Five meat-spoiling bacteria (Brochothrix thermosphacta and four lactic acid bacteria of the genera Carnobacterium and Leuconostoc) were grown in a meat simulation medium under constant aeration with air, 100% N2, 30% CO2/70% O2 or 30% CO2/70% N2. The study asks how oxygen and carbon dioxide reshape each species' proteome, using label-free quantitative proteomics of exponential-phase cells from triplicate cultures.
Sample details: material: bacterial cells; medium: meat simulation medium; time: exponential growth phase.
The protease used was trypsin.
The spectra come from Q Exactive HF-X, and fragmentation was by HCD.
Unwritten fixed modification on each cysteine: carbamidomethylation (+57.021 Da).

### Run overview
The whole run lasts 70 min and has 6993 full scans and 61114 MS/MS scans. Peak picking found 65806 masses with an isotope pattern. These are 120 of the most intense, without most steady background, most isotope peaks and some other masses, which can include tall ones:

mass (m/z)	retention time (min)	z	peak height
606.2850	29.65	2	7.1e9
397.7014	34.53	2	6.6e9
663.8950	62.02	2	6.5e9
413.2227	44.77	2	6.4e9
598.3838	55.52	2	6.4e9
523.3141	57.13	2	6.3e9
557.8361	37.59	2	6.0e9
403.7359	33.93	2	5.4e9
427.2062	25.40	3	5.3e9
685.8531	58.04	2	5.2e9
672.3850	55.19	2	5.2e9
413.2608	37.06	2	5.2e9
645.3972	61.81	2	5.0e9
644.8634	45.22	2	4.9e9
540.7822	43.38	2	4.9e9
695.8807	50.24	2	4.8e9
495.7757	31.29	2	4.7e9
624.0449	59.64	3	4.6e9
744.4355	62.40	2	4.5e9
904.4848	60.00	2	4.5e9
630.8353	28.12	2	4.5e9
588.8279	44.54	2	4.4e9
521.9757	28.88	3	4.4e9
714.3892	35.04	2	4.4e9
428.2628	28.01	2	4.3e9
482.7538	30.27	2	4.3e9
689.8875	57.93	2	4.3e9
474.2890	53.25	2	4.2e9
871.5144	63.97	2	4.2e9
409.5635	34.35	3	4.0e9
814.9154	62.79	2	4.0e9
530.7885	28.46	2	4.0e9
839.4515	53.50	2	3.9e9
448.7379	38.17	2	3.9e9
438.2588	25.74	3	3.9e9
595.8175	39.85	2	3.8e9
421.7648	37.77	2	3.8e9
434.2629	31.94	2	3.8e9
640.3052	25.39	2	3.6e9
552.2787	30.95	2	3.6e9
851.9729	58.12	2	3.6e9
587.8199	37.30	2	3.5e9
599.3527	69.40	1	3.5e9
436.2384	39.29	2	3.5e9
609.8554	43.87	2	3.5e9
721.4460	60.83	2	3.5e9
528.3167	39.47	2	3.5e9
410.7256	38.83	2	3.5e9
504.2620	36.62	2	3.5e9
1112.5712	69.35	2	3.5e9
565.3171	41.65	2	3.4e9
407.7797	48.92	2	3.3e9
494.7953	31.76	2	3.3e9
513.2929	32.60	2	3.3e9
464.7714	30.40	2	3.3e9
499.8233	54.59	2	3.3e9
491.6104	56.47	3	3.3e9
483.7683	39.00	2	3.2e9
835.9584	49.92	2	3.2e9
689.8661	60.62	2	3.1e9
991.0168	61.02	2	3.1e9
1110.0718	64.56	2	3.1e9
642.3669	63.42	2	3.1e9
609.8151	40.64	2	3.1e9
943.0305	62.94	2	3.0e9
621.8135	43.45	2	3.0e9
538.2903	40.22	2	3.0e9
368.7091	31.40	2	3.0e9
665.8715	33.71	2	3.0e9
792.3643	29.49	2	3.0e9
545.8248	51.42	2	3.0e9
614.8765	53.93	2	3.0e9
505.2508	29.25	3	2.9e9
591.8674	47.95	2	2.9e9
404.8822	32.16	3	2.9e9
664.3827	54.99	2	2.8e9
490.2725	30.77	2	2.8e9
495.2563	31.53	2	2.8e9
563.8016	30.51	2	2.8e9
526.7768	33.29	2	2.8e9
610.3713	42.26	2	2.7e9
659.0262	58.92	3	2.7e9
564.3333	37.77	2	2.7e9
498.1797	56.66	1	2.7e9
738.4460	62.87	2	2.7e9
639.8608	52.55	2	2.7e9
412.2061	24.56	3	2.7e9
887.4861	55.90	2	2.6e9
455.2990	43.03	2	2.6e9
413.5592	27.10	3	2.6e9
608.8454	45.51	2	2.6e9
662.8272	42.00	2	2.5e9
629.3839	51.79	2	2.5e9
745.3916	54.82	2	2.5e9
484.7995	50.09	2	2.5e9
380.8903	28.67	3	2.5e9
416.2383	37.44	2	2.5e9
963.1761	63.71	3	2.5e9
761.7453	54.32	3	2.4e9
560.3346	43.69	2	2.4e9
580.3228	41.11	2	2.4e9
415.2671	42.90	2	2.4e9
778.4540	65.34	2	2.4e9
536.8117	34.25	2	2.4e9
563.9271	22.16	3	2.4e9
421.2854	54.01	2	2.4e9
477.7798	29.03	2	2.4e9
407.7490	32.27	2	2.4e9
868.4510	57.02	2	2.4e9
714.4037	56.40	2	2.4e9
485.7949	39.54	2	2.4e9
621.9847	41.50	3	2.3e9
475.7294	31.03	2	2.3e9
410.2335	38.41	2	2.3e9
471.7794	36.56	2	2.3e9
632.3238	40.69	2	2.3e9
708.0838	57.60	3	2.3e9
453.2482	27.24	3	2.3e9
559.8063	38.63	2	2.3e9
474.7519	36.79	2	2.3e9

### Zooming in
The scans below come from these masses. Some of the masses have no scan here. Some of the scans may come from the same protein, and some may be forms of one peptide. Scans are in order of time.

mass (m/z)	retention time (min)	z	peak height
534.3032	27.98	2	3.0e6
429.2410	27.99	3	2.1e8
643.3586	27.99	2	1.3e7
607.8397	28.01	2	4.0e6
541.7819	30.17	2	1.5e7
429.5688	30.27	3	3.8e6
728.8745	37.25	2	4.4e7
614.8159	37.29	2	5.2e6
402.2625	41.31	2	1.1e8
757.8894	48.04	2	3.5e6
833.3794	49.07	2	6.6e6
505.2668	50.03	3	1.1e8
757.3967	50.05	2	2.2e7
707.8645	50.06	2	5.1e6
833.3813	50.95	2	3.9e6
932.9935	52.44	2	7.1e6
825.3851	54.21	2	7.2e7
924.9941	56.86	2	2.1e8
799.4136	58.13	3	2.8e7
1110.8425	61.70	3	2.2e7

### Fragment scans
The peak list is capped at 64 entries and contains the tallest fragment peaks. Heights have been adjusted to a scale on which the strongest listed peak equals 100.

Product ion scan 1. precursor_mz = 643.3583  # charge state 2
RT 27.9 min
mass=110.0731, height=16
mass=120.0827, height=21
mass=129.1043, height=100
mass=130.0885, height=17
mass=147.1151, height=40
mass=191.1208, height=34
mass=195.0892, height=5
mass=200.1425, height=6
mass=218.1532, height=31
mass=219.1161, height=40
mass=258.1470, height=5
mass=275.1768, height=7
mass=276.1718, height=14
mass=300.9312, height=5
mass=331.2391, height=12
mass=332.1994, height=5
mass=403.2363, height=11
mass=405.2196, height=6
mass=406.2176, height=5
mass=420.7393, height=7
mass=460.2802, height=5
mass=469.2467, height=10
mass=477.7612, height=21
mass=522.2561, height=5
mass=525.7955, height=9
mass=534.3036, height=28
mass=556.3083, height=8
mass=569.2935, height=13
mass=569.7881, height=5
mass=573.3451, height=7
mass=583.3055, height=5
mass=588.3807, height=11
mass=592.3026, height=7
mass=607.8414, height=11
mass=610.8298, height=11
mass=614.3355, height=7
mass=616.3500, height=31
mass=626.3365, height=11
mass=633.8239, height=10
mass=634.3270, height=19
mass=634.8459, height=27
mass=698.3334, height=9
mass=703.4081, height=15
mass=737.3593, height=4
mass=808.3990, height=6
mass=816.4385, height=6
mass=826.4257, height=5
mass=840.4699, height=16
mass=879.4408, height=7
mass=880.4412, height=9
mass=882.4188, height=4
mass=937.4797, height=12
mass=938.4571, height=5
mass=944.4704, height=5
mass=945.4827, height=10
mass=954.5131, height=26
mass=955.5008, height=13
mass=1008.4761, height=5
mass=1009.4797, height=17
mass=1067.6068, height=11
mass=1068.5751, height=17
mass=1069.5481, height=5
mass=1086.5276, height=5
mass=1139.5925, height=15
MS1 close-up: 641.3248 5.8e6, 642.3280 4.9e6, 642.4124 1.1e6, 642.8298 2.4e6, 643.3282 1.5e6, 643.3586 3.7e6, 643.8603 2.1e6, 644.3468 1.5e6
Match: AFINHDKELAK (99%)
Protein: Phosphate-specific transport system accessory protein PhoU (phoU, A0A2R7ZYM6)
Fragment matches:
  147.12 y1
  218.15 y2
  331.24 y3
  460.28 y4
  588.38 y5
  703.41 y6
  840.47 y7
  420.74 y7++
  954.51 y8
  477.76 y8++
  1067.61 y9
  534.30 y9++
  607.84 y10++
  219.12 b2
  332.20 b3
  583.31 b5
  698.33 b6
  826.43 b7
  1139.59 b10
  129.10 y1-H2O
  130.09 y1-NH3
  200.14 y2-H2O
  937.48 y8-NH3
  469.25 y8-NH3++
  525.80 y9-NH3++
  938.46 b8-NH3
  191.12 a2
  634.85 precursor-NH3++
  258.15 internal KE
  110.07 immonium H
  120.08 immonium F
Apparently also in the isolation window: FKETM[Oxidation]IDQGAK, charge 2, m/z 642.33; its peaks: y3 275.18, y4 403.24, b3 405.22, y8 879.44, y9 1008.48, b8 1009.48

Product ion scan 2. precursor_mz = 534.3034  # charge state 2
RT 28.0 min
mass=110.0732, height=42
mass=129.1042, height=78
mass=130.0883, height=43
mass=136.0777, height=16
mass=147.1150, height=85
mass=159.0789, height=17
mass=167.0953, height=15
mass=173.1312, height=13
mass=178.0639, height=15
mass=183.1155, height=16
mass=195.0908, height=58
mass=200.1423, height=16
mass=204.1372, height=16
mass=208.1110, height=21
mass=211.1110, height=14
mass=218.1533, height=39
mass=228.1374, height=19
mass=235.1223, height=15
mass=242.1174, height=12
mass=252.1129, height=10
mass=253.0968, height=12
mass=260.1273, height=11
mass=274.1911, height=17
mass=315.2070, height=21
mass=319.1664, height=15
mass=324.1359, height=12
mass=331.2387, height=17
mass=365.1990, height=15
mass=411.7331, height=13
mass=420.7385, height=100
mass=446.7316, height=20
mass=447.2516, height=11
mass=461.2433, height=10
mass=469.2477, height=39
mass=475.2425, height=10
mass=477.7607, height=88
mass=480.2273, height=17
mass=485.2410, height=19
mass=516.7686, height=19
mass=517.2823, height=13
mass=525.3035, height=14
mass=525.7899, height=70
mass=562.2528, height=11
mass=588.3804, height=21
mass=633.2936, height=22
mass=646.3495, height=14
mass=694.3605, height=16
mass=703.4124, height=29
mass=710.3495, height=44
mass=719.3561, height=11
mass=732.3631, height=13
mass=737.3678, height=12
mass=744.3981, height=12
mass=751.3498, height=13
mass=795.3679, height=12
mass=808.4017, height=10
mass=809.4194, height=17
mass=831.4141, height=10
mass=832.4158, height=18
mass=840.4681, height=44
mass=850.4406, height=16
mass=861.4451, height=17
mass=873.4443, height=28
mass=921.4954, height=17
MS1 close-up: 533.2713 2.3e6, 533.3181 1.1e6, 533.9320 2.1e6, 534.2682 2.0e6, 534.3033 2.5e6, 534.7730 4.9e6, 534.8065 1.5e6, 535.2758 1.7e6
Against scan 1, this peptide measures about 218.11 Da lighter. The two peak together, so the shorter may have broken off the longer in the ion source. Recurring here: that scan's y1, y2, y3, y5, y6, y7, y7++ and y8++. Shifted by that mass: that scan's b5 to 365.20 (b3 here), b6 to 480.23 (b4 here), b10 to 921.50 (b8 here).
Match: INHDKELAK (99%)
Protein: Phosphate-specific transport system accessory protein PhoU (phoU, A0A2R7ZYM6)
Fragment matches:
  147.12 y1
  218.15 y2
  331.24 y3
  588.38 y5
  703.41 y6
  840.47 y7
  420.74 y7++
  477.76 y8++
  228.14 b2
  365.20 b3
  480.23 b4
  737.37 b6
  921.50 b8
  129.10 y1-H2O
  130.09 y1-NH3
  411.73 y7-H2O++
  469.25 y8-NH3++
  211.11 b2-NH3
  719.36 b6-H2O
  200.14 a2
  525.30 precursor-H2O++
  525.79 precursor-NH3++
  252.11 internal NH
  253.10 internal HD
  110.07 immonium H

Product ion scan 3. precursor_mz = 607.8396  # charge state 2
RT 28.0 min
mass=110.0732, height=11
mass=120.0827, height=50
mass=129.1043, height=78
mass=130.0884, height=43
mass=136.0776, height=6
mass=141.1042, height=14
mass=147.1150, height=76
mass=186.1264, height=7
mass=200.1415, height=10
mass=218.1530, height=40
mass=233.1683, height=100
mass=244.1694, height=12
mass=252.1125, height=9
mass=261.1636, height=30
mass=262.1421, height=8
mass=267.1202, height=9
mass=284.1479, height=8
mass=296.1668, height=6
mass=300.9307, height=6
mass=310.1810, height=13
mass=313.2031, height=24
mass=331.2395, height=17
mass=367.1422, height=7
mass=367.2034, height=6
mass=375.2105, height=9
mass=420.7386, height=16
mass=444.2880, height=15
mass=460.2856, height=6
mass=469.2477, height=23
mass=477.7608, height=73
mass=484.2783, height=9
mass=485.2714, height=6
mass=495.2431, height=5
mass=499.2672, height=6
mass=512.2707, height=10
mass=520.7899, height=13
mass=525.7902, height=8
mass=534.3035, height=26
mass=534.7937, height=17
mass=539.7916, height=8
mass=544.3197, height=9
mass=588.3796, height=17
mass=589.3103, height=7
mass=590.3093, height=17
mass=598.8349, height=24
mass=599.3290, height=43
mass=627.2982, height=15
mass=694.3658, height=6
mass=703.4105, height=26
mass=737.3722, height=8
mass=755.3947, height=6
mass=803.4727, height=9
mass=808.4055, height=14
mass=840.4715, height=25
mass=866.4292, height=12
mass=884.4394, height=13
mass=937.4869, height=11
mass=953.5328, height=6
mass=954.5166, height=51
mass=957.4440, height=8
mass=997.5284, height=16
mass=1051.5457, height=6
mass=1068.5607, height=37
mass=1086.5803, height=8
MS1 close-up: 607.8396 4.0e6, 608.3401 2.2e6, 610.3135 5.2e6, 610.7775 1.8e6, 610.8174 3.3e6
Against scan 1, this peptide measures about 71.04 Da lighter. The two peak together, so the shorter may have broken off the longer in the ion source. The peaks in common include that scan's y4, y5, y6, y7, y7++, y8, y8++ and y9++. Shifted by that mass: that scan's b3 to 261.16 (b2 here), b5 to 512.27 (b4 here), b6 to 627.30 (b5 here), b7 to 755.39 (b6 here), b10 to 1068.56 (b9 here).
Match: FINHDKELAK (99%)
Protein: Phosphate-specific transport system accessory protein PhoU (phoU, A0A2R7ZYM6)
Fragment matches:
  147.12 y1
  218.15 y2
  331.24 y3
  460.29 y4
  588.38 y5
  703.41 y6
  840.47 y7
  420.74 y7++
  954.52 y8
  477.76 y8++
  534.30 y9++
  261.16 b2
  375.21 b3
  512.27 b4
  627.30 b5
  755.39 b6
  884.44 b7
  997.53 b8
  499.27 b8++
  1068.56 b9
  129.10 y1-H2O
  130.09 y1-NH3
  200.14 y2-H2O
  937.49 y8-NH3
  469.25 y8-NH3++
  525.79 y9-NH3++
  495.24 b4-NH3
  866.43 b7-H2O
  1051.55 b9-NH3
  233.17 a2
  598.83 precursor-H2O++
  599.33 precursor-NH3++
  252.11 internal NH
  367.14 internal NHD
  110.07 immonium H
  120.08 immonium F

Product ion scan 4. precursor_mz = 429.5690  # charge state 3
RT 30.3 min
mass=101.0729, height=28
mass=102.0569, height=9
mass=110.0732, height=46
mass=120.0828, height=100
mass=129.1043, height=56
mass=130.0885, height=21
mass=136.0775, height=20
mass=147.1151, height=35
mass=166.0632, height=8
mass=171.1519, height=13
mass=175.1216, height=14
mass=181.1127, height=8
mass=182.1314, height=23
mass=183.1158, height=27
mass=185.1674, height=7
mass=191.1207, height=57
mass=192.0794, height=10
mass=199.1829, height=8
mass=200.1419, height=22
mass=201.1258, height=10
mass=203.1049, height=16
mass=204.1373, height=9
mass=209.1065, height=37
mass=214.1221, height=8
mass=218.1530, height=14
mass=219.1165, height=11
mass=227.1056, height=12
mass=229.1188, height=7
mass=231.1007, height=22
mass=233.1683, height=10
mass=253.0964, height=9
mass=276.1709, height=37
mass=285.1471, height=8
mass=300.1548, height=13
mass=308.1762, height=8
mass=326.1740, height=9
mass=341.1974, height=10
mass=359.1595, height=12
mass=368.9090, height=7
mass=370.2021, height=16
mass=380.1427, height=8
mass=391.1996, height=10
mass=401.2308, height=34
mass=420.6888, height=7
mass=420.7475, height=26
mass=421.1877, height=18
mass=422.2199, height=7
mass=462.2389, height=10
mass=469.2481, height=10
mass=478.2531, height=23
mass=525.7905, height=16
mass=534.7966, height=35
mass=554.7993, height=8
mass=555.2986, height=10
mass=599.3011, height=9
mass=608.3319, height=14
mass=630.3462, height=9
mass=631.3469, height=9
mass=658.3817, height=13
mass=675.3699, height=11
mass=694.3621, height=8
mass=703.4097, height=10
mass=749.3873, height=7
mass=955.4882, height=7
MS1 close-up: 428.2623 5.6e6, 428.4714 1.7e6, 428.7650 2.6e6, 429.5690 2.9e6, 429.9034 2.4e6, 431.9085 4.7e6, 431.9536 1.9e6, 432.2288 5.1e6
Relative to scan 1, the neutral mass is about 0.98 Da heavier. Shared peaks include that scan's b2, y1, y2 and y6. Moved by the same mass, divided by the ion's charge: that scan's y8++ to 478.25, y9++ to 534.80, y10++ to 608.33.
Match: AFIN[Deamidated]HDKELAK (98%)
Protein: Phosphate-specific transport system accessory protein PhoU (phoU, A0A2R7ZYM6)
Fragment matches:
  147.12 y1
  218.15 y2
  703.41 y6
  478.25 y8++
  534.80 y9++
  608.33 y10++
  219.12 b2
  129.10 y1-H2O
  130.09 y1-NH3
  200.14 y2-H2O
  201.13 y2-NH3
  469.25 y8-H2O++
  525.79 y9-H2O++
  191.12 a2
  102.06 immonium E
  110.07 immonium H
  120.08 immonium F

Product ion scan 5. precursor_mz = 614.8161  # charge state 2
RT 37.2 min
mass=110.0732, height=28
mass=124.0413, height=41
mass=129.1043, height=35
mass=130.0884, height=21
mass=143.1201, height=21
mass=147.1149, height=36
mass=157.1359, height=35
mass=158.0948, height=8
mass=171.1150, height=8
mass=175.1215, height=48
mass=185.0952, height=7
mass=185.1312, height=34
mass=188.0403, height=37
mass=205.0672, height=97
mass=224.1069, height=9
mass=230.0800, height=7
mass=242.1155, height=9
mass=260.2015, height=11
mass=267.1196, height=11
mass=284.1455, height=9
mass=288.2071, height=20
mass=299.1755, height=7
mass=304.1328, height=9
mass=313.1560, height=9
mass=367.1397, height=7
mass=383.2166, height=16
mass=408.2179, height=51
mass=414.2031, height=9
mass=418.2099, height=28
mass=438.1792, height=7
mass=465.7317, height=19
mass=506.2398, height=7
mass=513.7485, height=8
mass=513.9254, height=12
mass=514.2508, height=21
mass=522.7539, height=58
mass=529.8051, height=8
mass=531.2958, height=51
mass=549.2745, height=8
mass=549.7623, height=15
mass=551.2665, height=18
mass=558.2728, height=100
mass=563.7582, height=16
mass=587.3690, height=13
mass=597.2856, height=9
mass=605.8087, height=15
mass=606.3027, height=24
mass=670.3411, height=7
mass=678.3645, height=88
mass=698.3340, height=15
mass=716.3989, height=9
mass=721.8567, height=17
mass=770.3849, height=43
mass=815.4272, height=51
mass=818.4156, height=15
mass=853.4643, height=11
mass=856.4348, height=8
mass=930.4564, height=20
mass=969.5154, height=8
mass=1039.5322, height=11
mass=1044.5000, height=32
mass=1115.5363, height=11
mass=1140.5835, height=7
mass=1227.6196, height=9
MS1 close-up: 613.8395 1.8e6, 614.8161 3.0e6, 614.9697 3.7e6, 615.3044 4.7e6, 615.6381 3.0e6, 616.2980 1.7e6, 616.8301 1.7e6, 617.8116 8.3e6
Match: IANDHFINER (99%)
Protein: Phosphate-specific transport system accessory protein PhoU (phoU, A0A2R7ZYM6)
Fragment matches:
  175.12 y1
  418.21 y3
  531.30 y4
  678.36 y5
  815.43 y6
  408.22 y6++
  930.46 y7
  465.73 y7++
  1044.50 y8
  522.75 y8++
  1115.54 y9
  558.27 y9++
  185.13 b2
  299.18 b3
  414.20 b4
  551.27 b5
  698.33 b6
  158.09 y1-NH3
  513.75 y8-H2O++
  549.76 y9-NH3++
  157.14 a2
  670.34 a6
  605.81 precursor-H2O++
  606.30 precursor-NH3++
  230.08 internal ND
  367.14 internal NDH
  438.18 internal ANDH
  110.07 immonium H

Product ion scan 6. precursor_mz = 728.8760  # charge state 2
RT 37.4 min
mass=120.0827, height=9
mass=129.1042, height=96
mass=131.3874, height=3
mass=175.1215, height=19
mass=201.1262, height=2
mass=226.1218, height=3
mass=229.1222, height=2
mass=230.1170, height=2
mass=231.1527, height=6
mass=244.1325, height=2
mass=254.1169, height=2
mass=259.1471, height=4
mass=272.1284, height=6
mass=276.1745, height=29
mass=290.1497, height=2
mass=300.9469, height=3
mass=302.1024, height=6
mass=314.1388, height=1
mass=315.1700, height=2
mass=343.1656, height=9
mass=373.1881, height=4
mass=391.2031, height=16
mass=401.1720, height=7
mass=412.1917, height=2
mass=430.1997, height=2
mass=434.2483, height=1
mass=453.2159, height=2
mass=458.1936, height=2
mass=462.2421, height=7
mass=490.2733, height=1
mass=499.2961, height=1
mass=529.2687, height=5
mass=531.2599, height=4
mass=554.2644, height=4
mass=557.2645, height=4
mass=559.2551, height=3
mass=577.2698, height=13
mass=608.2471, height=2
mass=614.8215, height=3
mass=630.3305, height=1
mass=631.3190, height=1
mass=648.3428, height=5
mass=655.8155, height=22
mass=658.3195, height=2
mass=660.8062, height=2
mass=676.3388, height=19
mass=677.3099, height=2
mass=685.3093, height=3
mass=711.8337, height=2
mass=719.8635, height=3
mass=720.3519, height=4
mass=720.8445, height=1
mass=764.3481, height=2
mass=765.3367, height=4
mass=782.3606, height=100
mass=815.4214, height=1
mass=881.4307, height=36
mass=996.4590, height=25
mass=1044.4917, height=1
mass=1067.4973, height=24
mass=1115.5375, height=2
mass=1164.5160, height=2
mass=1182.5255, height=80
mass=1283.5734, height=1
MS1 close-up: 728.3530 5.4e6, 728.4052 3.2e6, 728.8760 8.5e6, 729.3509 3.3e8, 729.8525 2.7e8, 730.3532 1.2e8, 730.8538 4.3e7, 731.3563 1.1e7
Against scan 5, the neutral mass is about 228.12 Da heavier. Recurring here: scan 5's y1, y6, y8 and y9.
Match: EVIANDHFINER (60%); or something unlisted (40%)
Protein: Phosphate-specific transport system accessory protein PhoU (phoU, A0A2R7ZYM6), if the peptide is right
Fragment matches:
  175.12 y1
  815.42 y6
  1044.49 y8
  1115.54 y9
  614.82 y10++
  229.12 b2
  201.13 a2
  719.86 precursor-H2O++
  720.35 precursor-NH3++
  120.08 immonium F
Apparently also in the isolation window: FKDADVPMTYDR, charge 2, m/z 729.35; its peaks: b2 276.17, y2 290.15, b3 391.20, y3 453.22, b4 462.24, y4 554.26, b5 577.27, b6 676.34, y5 685.31, y6 782.36, y7 881.43, y8 996.46, y9 1067.50, y10 1182.53, b11 1283.57

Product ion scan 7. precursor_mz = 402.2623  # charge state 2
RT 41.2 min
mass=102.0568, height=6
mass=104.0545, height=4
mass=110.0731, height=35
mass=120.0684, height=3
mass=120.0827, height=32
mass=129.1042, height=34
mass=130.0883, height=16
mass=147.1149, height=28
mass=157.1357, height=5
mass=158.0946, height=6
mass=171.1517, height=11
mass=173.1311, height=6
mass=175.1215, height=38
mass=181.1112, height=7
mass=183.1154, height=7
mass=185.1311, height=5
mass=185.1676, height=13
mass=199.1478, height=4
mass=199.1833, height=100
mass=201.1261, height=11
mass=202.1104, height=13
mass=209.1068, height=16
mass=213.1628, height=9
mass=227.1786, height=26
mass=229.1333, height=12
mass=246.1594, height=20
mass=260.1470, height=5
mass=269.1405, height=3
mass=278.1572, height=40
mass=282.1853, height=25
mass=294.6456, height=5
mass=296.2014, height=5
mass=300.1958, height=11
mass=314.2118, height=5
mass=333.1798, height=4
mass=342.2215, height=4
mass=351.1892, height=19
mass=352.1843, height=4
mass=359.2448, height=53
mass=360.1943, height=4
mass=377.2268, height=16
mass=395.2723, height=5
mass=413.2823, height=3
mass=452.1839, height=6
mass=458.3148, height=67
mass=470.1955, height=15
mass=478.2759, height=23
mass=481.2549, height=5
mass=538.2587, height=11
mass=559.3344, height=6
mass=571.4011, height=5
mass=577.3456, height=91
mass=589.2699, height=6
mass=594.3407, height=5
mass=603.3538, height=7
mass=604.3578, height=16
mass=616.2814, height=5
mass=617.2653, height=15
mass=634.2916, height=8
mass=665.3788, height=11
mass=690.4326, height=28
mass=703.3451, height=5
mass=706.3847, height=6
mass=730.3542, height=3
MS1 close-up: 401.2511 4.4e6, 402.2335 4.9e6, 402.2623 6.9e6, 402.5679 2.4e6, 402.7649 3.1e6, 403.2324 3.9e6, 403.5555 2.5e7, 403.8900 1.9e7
Match: IIVTVMK (99%)
Protein: Phosphate-specific transport system accessory protein PhoU (phoU, A0A2R7ZYM6)
Fragment matches:
  147.11 y1
  278.16 y2
  377.23 y3
  478.28 y4
  577.35 y5
  690.43 y6
  227.18 b2
  129.10 y1-H2O
  130.09 y1-NH3
  260.15 y2-H2O
  559.33 y5-H2O
  199.18 a2
  282.19 internal VTV-H2O
  296.20 internal IVT-H2O
  300.20 internal VTV
  314.21 internal IVT
  413.28 internal IVTV
  104.05 immonium M
Apparently also in the isolation window: QDKDFIVIAR, charge 3, m/z 402.23; its peaks: y1 175.12, y2 246.16, y3 359.24, y4 458.31, y5 571.40, b5 634.29

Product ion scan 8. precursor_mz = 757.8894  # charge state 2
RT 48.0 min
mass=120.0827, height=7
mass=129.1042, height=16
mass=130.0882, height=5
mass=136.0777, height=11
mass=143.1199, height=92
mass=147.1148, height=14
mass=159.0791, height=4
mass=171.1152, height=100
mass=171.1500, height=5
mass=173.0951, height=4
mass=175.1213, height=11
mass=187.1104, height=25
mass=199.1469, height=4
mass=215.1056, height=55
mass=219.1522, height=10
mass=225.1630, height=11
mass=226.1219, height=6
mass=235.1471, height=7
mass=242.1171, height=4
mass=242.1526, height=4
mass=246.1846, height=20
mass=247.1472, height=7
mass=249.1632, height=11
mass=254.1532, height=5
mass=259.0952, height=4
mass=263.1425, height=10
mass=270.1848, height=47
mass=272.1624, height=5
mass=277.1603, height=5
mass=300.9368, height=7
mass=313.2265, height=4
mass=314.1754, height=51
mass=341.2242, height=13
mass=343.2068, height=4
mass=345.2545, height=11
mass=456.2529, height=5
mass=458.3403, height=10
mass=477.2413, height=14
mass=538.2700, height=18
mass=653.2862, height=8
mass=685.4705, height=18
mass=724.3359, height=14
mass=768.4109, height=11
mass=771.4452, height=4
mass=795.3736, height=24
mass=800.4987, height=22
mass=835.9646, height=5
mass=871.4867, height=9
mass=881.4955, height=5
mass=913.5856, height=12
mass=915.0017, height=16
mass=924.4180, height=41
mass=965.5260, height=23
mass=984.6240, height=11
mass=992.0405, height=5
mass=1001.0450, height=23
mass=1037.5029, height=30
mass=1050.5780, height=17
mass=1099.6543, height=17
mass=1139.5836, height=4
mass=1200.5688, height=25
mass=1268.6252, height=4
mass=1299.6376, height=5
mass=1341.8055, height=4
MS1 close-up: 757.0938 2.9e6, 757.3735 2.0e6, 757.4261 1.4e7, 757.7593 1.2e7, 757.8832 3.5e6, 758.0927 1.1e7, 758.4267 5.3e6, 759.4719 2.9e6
Match: VFEEELN[Deamidated]DLHLR (50%); or something unlisted (50%)
Protein: Phosphate-specific transport system accessory protein PhoU (phoU, A0A2R7ZYM6), if the peptide is right
Fragment matches:
  175.12 y1
  768.41 y6
  881.50 y7
  1139.58 y9
  1268.63 y10
  247.15 b2
  219.15 a2
  120.08 immonium F

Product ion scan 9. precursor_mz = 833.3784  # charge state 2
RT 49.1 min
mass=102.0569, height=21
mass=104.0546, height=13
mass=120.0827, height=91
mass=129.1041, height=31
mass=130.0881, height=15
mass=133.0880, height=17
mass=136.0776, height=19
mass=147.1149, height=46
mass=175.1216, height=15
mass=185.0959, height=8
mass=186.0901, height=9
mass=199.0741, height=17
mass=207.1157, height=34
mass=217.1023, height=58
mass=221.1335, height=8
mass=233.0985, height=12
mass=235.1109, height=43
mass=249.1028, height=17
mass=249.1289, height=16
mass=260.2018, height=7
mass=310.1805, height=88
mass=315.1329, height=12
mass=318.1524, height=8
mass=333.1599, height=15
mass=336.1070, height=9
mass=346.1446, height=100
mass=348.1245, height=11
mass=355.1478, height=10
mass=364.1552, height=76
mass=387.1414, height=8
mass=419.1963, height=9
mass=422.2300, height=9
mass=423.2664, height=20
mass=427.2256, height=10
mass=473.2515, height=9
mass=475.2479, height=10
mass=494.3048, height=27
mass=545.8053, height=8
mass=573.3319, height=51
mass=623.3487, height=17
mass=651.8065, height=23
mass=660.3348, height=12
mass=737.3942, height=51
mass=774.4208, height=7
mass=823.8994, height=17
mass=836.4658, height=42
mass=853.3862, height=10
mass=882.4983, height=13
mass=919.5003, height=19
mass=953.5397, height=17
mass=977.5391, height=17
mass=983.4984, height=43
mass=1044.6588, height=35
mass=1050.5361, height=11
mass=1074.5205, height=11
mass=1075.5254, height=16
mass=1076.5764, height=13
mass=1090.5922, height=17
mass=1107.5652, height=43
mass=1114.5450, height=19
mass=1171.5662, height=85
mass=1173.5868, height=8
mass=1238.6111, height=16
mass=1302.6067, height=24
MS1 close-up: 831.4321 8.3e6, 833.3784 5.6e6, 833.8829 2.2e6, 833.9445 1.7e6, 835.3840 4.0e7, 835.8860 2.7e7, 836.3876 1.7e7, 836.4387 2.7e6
Match: FSEMGMM[Oxidation]VNEAIYK (98%)
Protein: Phosphate-specific transport system accessory protein PhoU (phoU, A0A2R7ZYM6)
Fragment matches:
  147.11 y1
  310.18 y2
  423.27 y3
  494.30 y4
  623.35 y5
  737.39 y6
  836.47 y7
  983.50 y8
  1114.55 y9
  1171.57 y10
  1302.61 y11
  651.81 y11++
  235.11 b2
  364.16 b3
  129.10 y1-H2O
  130.09 y1-NH3
  919.50 y8-CH4SO
  1107.57 y10-CH4SO
  1238.61 y11-CH4SO
  217.10 b2-H2O
  346.14 b3-H2O
  207.12 a2
  315.13 internal NEA
  336.11 internal GMM[Oxidation]
  348.12 internal SEM
  102.06 immonium E
  104.05 immonium M
  120.08 immonium F
  136.08 immonium Y

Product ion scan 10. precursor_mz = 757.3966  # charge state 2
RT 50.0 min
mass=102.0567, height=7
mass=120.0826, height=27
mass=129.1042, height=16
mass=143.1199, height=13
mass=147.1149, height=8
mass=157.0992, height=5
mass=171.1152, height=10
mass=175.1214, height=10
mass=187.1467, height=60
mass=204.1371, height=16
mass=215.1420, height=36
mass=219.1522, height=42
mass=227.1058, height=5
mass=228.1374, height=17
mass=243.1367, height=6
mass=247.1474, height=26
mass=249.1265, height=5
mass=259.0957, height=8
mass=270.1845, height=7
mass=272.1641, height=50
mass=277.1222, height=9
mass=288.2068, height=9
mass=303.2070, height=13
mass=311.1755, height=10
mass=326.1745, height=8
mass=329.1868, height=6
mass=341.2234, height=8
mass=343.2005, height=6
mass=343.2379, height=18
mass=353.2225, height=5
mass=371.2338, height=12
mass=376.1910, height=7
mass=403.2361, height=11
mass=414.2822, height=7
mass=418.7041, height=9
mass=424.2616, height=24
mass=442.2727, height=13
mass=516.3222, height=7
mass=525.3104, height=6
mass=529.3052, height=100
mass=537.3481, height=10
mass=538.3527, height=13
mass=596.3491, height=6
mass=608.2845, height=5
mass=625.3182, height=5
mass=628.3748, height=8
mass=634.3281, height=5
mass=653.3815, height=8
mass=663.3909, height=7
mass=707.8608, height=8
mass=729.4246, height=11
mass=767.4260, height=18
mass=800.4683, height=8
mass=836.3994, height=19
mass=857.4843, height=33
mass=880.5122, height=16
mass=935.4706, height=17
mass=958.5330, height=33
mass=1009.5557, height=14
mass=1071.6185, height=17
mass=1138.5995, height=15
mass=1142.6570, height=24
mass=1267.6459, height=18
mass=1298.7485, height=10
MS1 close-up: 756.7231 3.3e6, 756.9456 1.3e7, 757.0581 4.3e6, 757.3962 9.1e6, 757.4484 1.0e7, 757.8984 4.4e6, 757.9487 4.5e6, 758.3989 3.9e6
Match: VFEEELNDLHLR (99%)
Protein: Phosphate-specific transport system accessory protein PhoU (phoU, A0A2R7ZYM6)
Fragment matches:
  175.12 y1
  288.21 y2
  538.35 y4
  653.38 y5
  767.43 y6
  880.51 y7
  1009.56 y8
  1138.60 y9
  1267.65 y10
  634.33 y10++
  707.86 y11++
  247.15 b2
  376.19 b3
  625.32 y10-H2O++
  219.15 a2
  102.06 immonium E
  120.08 immonium F

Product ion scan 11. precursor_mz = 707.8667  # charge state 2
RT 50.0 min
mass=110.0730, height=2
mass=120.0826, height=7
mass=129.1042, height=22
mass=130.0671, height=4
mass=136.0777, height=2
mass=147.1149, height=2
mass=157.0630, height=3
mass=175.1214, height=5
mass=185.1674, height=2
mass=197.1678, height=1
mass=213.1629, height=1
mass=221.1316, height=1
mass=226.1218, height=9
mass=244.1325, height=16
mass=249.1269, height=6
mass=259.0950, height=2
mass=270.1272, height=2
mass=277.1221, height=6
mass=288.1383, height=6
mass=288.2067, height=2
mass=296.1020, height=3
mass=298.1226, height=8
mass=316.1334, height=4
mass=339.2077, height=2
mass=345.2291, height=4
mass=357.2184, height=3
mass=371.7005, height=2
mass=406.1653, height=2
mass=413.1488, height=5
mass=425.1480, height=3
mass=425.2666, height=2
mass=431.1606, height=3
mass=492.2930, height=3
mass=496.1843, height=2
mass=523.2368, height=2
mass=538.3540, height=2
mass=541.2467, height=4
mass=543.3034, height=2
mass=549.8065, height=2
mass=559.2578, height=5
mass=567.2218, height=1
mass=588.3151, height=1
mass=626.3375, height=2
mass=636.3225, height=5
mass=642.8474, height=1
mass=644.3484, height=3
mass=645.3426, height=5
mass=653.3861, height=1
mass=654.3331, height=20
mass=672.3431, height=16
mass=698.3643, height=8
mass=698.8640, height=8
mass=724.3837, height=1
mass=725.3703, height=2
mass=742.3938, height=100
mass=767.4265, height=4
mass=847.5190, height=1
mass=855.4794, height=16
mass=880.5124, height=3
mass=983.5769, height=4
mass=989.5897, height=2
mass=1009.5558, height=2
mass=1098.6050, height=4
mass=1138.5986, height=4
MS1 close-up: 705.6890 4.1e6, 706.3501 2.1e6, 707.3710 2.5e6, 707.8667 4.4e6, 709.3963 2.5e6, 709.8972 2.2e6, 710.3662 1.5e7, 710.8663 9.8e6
Against scan 10, this peptide measures about 99.06 Da lighter. The two peak together, so the shorter may have broken off the longer in the ion source. Recurring here: that scan's y1, y2, y4, y5, y6, y7, y8 and y9.
Match: FEEELNDLHLR (90%)
Protein: Phosphate-specific transport system accessory protein PhoU (phoU, A0A2R7ZYM6)
Fragment matches:
  175.12 y1
  288.21 y2
  425.27 y3
  538.35 y4
  653.39 y5
  767.43 y6
  880.51 y7
  1009.56 y8
  1138.60 y9
  277.12 b2
  406.17 b3
  249.13 a2
  110.07 immonium H
  120.08 immonium F

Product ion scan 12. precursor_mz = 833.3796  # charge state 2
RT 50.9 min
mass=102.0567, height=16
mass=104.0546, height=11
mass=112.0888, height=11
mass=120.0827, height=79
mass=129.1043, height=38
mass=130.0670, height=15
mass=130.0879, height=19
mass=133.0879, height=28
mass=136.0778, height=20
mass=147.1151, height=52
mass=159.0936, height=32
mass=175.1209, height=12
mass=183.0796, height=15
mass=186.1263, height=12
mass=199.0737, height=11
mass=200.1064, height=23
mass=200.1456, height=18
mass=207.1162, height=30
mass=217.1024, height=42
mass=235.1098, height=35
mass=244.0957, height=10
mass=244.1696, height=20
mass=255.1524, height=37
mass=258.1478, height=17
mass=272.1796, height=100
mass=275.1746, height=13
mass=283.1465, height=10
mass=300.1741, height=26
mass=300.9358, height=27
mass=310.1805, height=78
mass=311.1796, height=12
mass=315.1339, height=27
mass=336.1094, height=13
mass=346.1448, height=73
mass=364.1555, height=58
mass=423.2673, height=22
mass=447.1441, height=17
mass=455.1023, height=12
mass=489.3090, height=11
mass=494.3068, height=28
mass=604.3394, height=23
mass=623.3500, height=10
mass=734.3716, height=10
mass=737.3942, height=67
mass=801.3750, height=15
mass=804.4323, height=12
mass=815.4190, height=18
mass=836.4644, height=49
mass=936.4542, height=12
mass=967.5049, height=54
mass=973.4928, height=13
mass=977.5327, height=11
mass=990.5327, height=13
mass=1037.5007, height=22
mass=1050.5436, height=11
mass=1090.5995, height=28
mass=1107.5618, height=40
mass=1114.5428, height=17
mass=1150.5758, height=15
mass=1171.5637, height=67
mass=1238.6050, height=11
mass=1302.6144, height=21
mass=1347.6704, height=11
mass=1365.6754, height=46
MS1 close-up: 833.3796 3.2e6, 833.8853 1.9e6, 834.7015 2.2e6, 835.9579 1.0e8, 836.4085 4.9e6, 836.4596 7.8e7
The same precursor as scan 9, but 2 min later. A modification may sit on another residue here, which would move the fragments between the two sites. Recurring here: that scan's y3, y4, y5, y6, y7, y9, y10 and y11.
Match: FSEMGM[Oxidation]MVNEAIYK (95%)
Protein: Phosphate-specific transport system accessory protein PhoU (phoU, A0A2R7ZYM6)
Fragment matches:
  147.12 y1
  310.18 y2
  423.27 y3
  494.31 y4
  623.35 y5
  737.39 y6
  836.46 y7
  967.50 y8
  1114.54 y9
  1171.56 y10
  1302.61 y11
  235.11 b2
  364.16 b3
  129.10 y1-H2O
  130.09 y1-NH3
  1050.54 y9-CH4SO
  1107.56 y10-CH4SO
  1238.61 y11-CH4SO
  217.10 b2-H2O
  346.14 b3-H2O
  207.12 a2
  244.10 internal NE
  315.13 internal NEA
  336.11 internal MGM[Oxidation]
  102.06 immonium E
  104.05 immonium M
  120.08 immonium F
  136.08 immonium Y

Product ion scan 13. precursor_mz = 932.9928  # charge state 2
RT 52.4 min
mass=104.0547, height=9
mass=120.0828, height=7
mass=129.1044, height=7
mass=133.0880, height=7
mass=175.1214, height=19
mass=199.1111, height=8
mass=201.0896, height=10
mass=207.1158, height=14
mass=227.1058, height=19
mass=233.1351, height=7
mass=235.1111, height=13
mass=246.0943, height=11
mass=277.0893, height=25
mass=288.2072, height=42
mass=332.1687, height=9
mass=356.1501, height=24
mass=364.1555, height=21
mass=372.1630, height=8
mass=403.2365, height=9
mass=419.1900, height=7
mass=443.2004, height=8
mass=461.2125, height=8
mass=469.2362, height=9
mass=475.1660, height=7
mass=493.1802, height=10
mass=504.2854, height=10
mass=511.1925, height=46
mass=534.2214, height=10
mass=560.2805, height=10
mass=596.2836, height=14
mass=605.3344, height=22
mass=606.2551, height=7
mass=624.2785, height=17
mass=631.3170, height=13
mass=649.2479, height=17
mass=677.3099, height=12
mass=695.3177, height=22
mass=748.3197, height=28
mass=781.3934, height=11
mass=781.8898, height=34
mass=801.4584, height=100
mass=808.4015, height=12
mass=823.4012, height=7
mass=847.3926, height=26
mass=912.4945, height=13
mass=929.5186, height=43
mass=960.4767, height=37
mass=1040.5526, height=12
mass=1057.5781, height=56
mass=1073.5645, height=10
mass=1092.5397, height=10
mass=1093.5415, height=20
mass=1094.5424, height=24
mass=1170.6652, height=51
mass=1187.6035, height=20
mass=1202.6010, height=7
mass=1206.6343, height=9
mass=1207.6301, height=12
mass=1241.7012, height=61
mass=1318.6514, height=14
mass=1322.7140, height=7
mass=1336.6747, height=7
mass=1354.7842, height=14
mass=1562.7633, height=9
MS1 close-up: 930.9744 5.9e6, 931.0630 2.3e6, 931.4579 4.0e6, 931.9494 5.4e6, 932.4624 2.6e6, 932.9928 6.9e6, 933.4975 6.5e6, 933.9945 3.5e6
Match: SFEM[Oxidation]IALQQPVTTDLR (99%)
Protein: Phosphate-specific transport system accessory protein PhoU (phoU, A0A2R7ZYM6)
Fragment matches:
  175.12 y1
  288.21 y2
  403.24 y3
  504.29 y4
  605.33 y5
  801.46 y7
  929.52 y8
  1057.58 y9
  1170.67 y10
  1241.70 y11
  1354.78 y12
  235.11 b2
  364.16 b3
  511.19 b4
  624.28 b5
  695.32 b6
  808.40 b7
  912.49 y8-NH3
  1040.55 y9-NH3
  493.18 b4-H2O
  560.28 b5-CH4SO
  631.32 b6-CH4SO
  677.31 b6-H2O
  207.12 a2
  596.28 a5
  277.09 internal EM[Oxidation]
  332.17 internal M[Oxidation]IA
  461.21 internal EM[Oxidation]IA
  104.05 immonium M
  120.08 immonium F

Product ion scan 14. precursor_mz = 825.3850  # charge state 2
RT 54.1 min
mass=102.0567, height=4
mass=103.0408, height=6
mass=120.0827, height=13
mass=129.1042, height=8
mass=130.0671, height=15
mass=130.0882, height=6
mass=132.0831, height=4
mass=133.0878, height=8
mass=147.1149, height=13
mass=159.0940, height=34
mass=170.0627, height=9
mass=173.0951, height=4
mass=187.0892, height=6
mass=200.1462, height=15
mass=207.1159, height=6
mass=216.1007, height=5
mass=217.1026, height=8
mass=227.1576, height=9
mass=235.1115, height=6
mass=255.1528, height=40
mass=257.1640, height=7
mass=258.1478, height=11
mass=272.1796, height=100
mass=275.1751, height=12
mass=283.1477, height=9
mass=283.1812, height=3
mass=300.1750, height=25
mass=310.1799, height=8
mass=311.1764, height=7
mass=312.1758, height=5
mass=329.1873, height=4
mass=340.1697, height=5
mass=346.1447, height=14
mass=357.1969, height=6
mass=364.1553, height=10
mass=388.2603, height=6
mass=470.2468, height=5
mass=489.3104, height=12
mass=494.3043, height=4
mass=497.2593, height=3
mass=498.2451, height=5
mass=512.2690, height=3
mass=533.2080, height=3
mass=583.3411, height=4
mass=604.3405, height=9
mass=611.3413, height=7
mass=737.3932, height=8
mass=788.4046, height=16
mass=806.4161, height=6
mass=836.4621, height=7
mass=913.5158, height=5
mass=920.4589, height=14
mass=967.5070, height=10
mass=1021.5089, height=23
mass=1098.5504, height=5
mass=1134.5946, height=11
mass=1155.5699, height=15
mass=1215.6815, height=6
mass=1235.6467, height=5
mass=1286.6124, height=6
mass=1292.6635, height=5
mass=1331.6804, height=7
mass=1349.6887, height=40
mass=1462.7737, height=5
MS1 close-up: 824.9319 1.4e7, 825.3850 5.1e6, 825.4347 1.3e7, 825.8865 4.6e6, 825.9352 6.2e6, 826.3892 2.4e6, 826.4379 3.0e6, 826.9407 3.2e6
Relative to scan 9, the neutral mass is about 15.99 Da lighter. The peaks in common include that scan's b2, b3, y1, y2, y4, y6 and y7. Moved by the same mass: scan 9's y8 to 967.51, y9 to 1098.55, y10 to 1155.57, y11 to 1286.61.
Match: FSEMGMMVNEAIYK (99%)
Protein: Phosphate-specific transport system accessory protein PhoU (phoU, A0A2R7ZYM6)
Fragment matches:
  147.11 y1
  310.18 y2
  494.30 y4
  737.39 y6
  836.46 y7
  967.51 y8
  1098.55 y9
  1155.57 y10
  1286.61 y11
  235.11 b2
  364.16 b3
  129.10 y1-H2O
  130.09 y1-NH3
  217.10 b2-H2O
  346.14 b3-H2O
  207.12 a2
  102.06 immonium E
  120.08 immonium F

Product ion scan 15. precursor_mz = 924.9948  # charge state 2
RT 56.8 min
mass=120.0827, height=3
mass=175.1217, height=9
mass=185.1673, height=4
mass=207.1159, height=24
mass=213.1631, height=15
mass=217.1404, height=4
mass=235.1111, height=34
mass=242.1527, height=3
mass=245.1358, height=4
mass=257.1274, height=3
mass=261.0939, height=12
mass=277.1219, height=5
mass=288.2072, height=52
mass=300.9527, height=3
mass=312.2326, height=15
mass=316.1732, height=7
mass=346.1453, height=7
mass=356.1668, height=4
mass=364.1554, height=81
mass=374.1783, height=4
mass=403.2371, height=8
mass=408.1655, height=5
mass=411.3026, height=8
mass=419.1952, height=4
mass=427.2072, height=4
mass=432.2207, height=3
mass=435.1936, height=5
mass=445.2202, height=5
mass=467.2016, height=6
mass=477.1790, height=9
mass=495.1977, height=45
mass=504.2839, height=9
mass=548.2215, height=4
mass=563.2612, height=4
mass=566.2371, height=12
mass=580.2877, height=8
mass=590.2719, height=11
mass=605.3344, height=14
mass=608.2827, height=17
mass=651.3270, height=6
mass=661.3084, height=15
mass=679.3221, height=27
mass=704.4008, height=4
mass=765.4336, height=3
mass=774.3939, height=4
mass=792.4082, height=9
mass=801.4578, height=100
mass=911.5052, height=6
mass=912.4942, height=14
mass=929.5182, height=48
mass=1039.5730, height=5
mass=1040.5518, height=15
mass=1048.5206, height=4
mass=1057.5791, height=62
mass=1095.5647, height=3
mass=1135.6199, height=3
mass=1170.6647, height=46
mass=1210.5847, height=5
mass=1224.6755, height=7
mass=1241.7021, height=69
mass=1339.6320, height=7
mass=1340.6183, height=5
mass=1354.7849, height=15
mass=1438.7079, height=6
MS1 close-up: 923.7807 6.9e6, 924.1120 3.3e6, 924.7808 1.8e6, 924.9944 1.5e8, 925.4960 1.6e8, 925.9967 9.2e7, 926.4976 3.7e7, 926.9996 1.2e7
Compared with scan 13, this peptide measures about 16.00 Da lighter. Recurring here: scan 13's y4, y5, y7, y8, y9, y10, y11 and y12. Moved by the same mass: scan 13's b4 to 495.20, b5 to 608.28, b6 to 679.32, b7 to 792.41.
Match: SFEMIALQQPVTTDLR (99%)
Protein: Phosphate-specific transport system accessory protein PhoU (phoU, A0A2R7ZYM6)
Fragment matches:
  175.12 y1
  288.21 y2
  403.24 y3
  504.28 y4
  605.33 y5
  704.40 y6
  801.46 y7
  929.52 y8
  1057.58 y9
  1170.66 y10
  1241.70 y11
  1354.78 y12
  235.11 b2
  364.16 b3
  495.20 b4
  608.28 b5
  679.32 b6
  792.41 b7
  1048.52 b9
  911.51 y8-H2O
  912.49 y8-NH3
  1039.57 y9-H2O
  1040.55 y9-NH3
  1224.68 y11-NH3
  346.15 b3-H2O
  590.27 b5-H2O
  661.31 b6-H2O
  774.39 b7-H2O
  207.12 a2
  467.20 a4
  580.29 a5
  651.33 a6
  217.14 internal MI-CO
  242.15 internal LQ
  245.14 internal MI
  257.13 internal QQ
  261.09 internal EM
  277.12 internal FE
  316.17 internal MIA
  356.17 internal EMI-H2O
  374.18 internal EMI
  408.17 internal FEM
  445.22 internal EMIA
  120.08 immonium F
Apparently also in the isolation window: VLVVVEDTNDFATLSAR, charge 2, m/z 925.00; its peaks: b2 213.16, b3 312.23, b4 411.30, y7 765.43, y10 1095.56, y11 1210.58, y12 1339.63, y13 1438.71

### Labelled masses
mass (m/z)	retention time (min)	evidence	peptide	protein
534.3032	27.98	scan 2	INHDKELAK	phoU
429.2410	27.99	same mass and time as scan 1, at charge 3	AFINHDKELAK	phoU
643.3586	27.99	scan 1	AFINHDKELAK	phoU
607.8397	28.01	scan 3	FINHDKELAK	phoU
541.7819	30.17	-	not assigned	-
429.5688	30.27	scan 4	AFIN[Deamidated]HDKELAK	phoU
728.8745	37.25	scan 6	EVIANDHFINER (uncertain)	phoU, if the peptide is right
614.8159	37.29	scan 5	IANDHFINER	phoU
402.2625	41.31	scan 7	IIVTVMK	phoU
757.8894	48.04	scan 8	VFEEELN[Deamidated]DLHLR (uncertain)	phoU, if the peptide is right
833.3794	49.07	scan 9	FSEMGMM[Oxidation]VNEAIYK	phoU
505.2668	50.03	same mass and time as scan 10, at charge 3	VFEEELNDLHLR	phoU
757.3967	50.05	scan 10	VFEEELNDLHLR	phoU
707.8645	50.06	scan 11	FEEELNDLHLR	phoU
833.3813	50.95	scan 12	FSEMGM[Oxidation]MVNEAIYK	phoU
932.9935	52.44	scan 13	SFEM[Oxidation]IALQQPVTTDLR	phoU
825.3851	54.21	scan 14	FSEMGMMVNEAIYK	phoU
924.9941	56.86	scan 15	SFEMIALQQPVTTDLR	phoU
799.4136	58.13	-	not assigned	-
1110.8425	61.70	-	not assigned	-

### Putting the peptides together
- Scans 1, 2, 3, 4, 5, 7, 9, 10, 11, 12, 13, 14 and 15: 9 peptides of Phosphate-specific transport system accessory protein PhoU (phoU, A0A2R7ZYM6). These scans cover residues 4-29, 33-43, 46-55 and 63-85 of its 222 residues. Scans 6 and 8 may belong here too.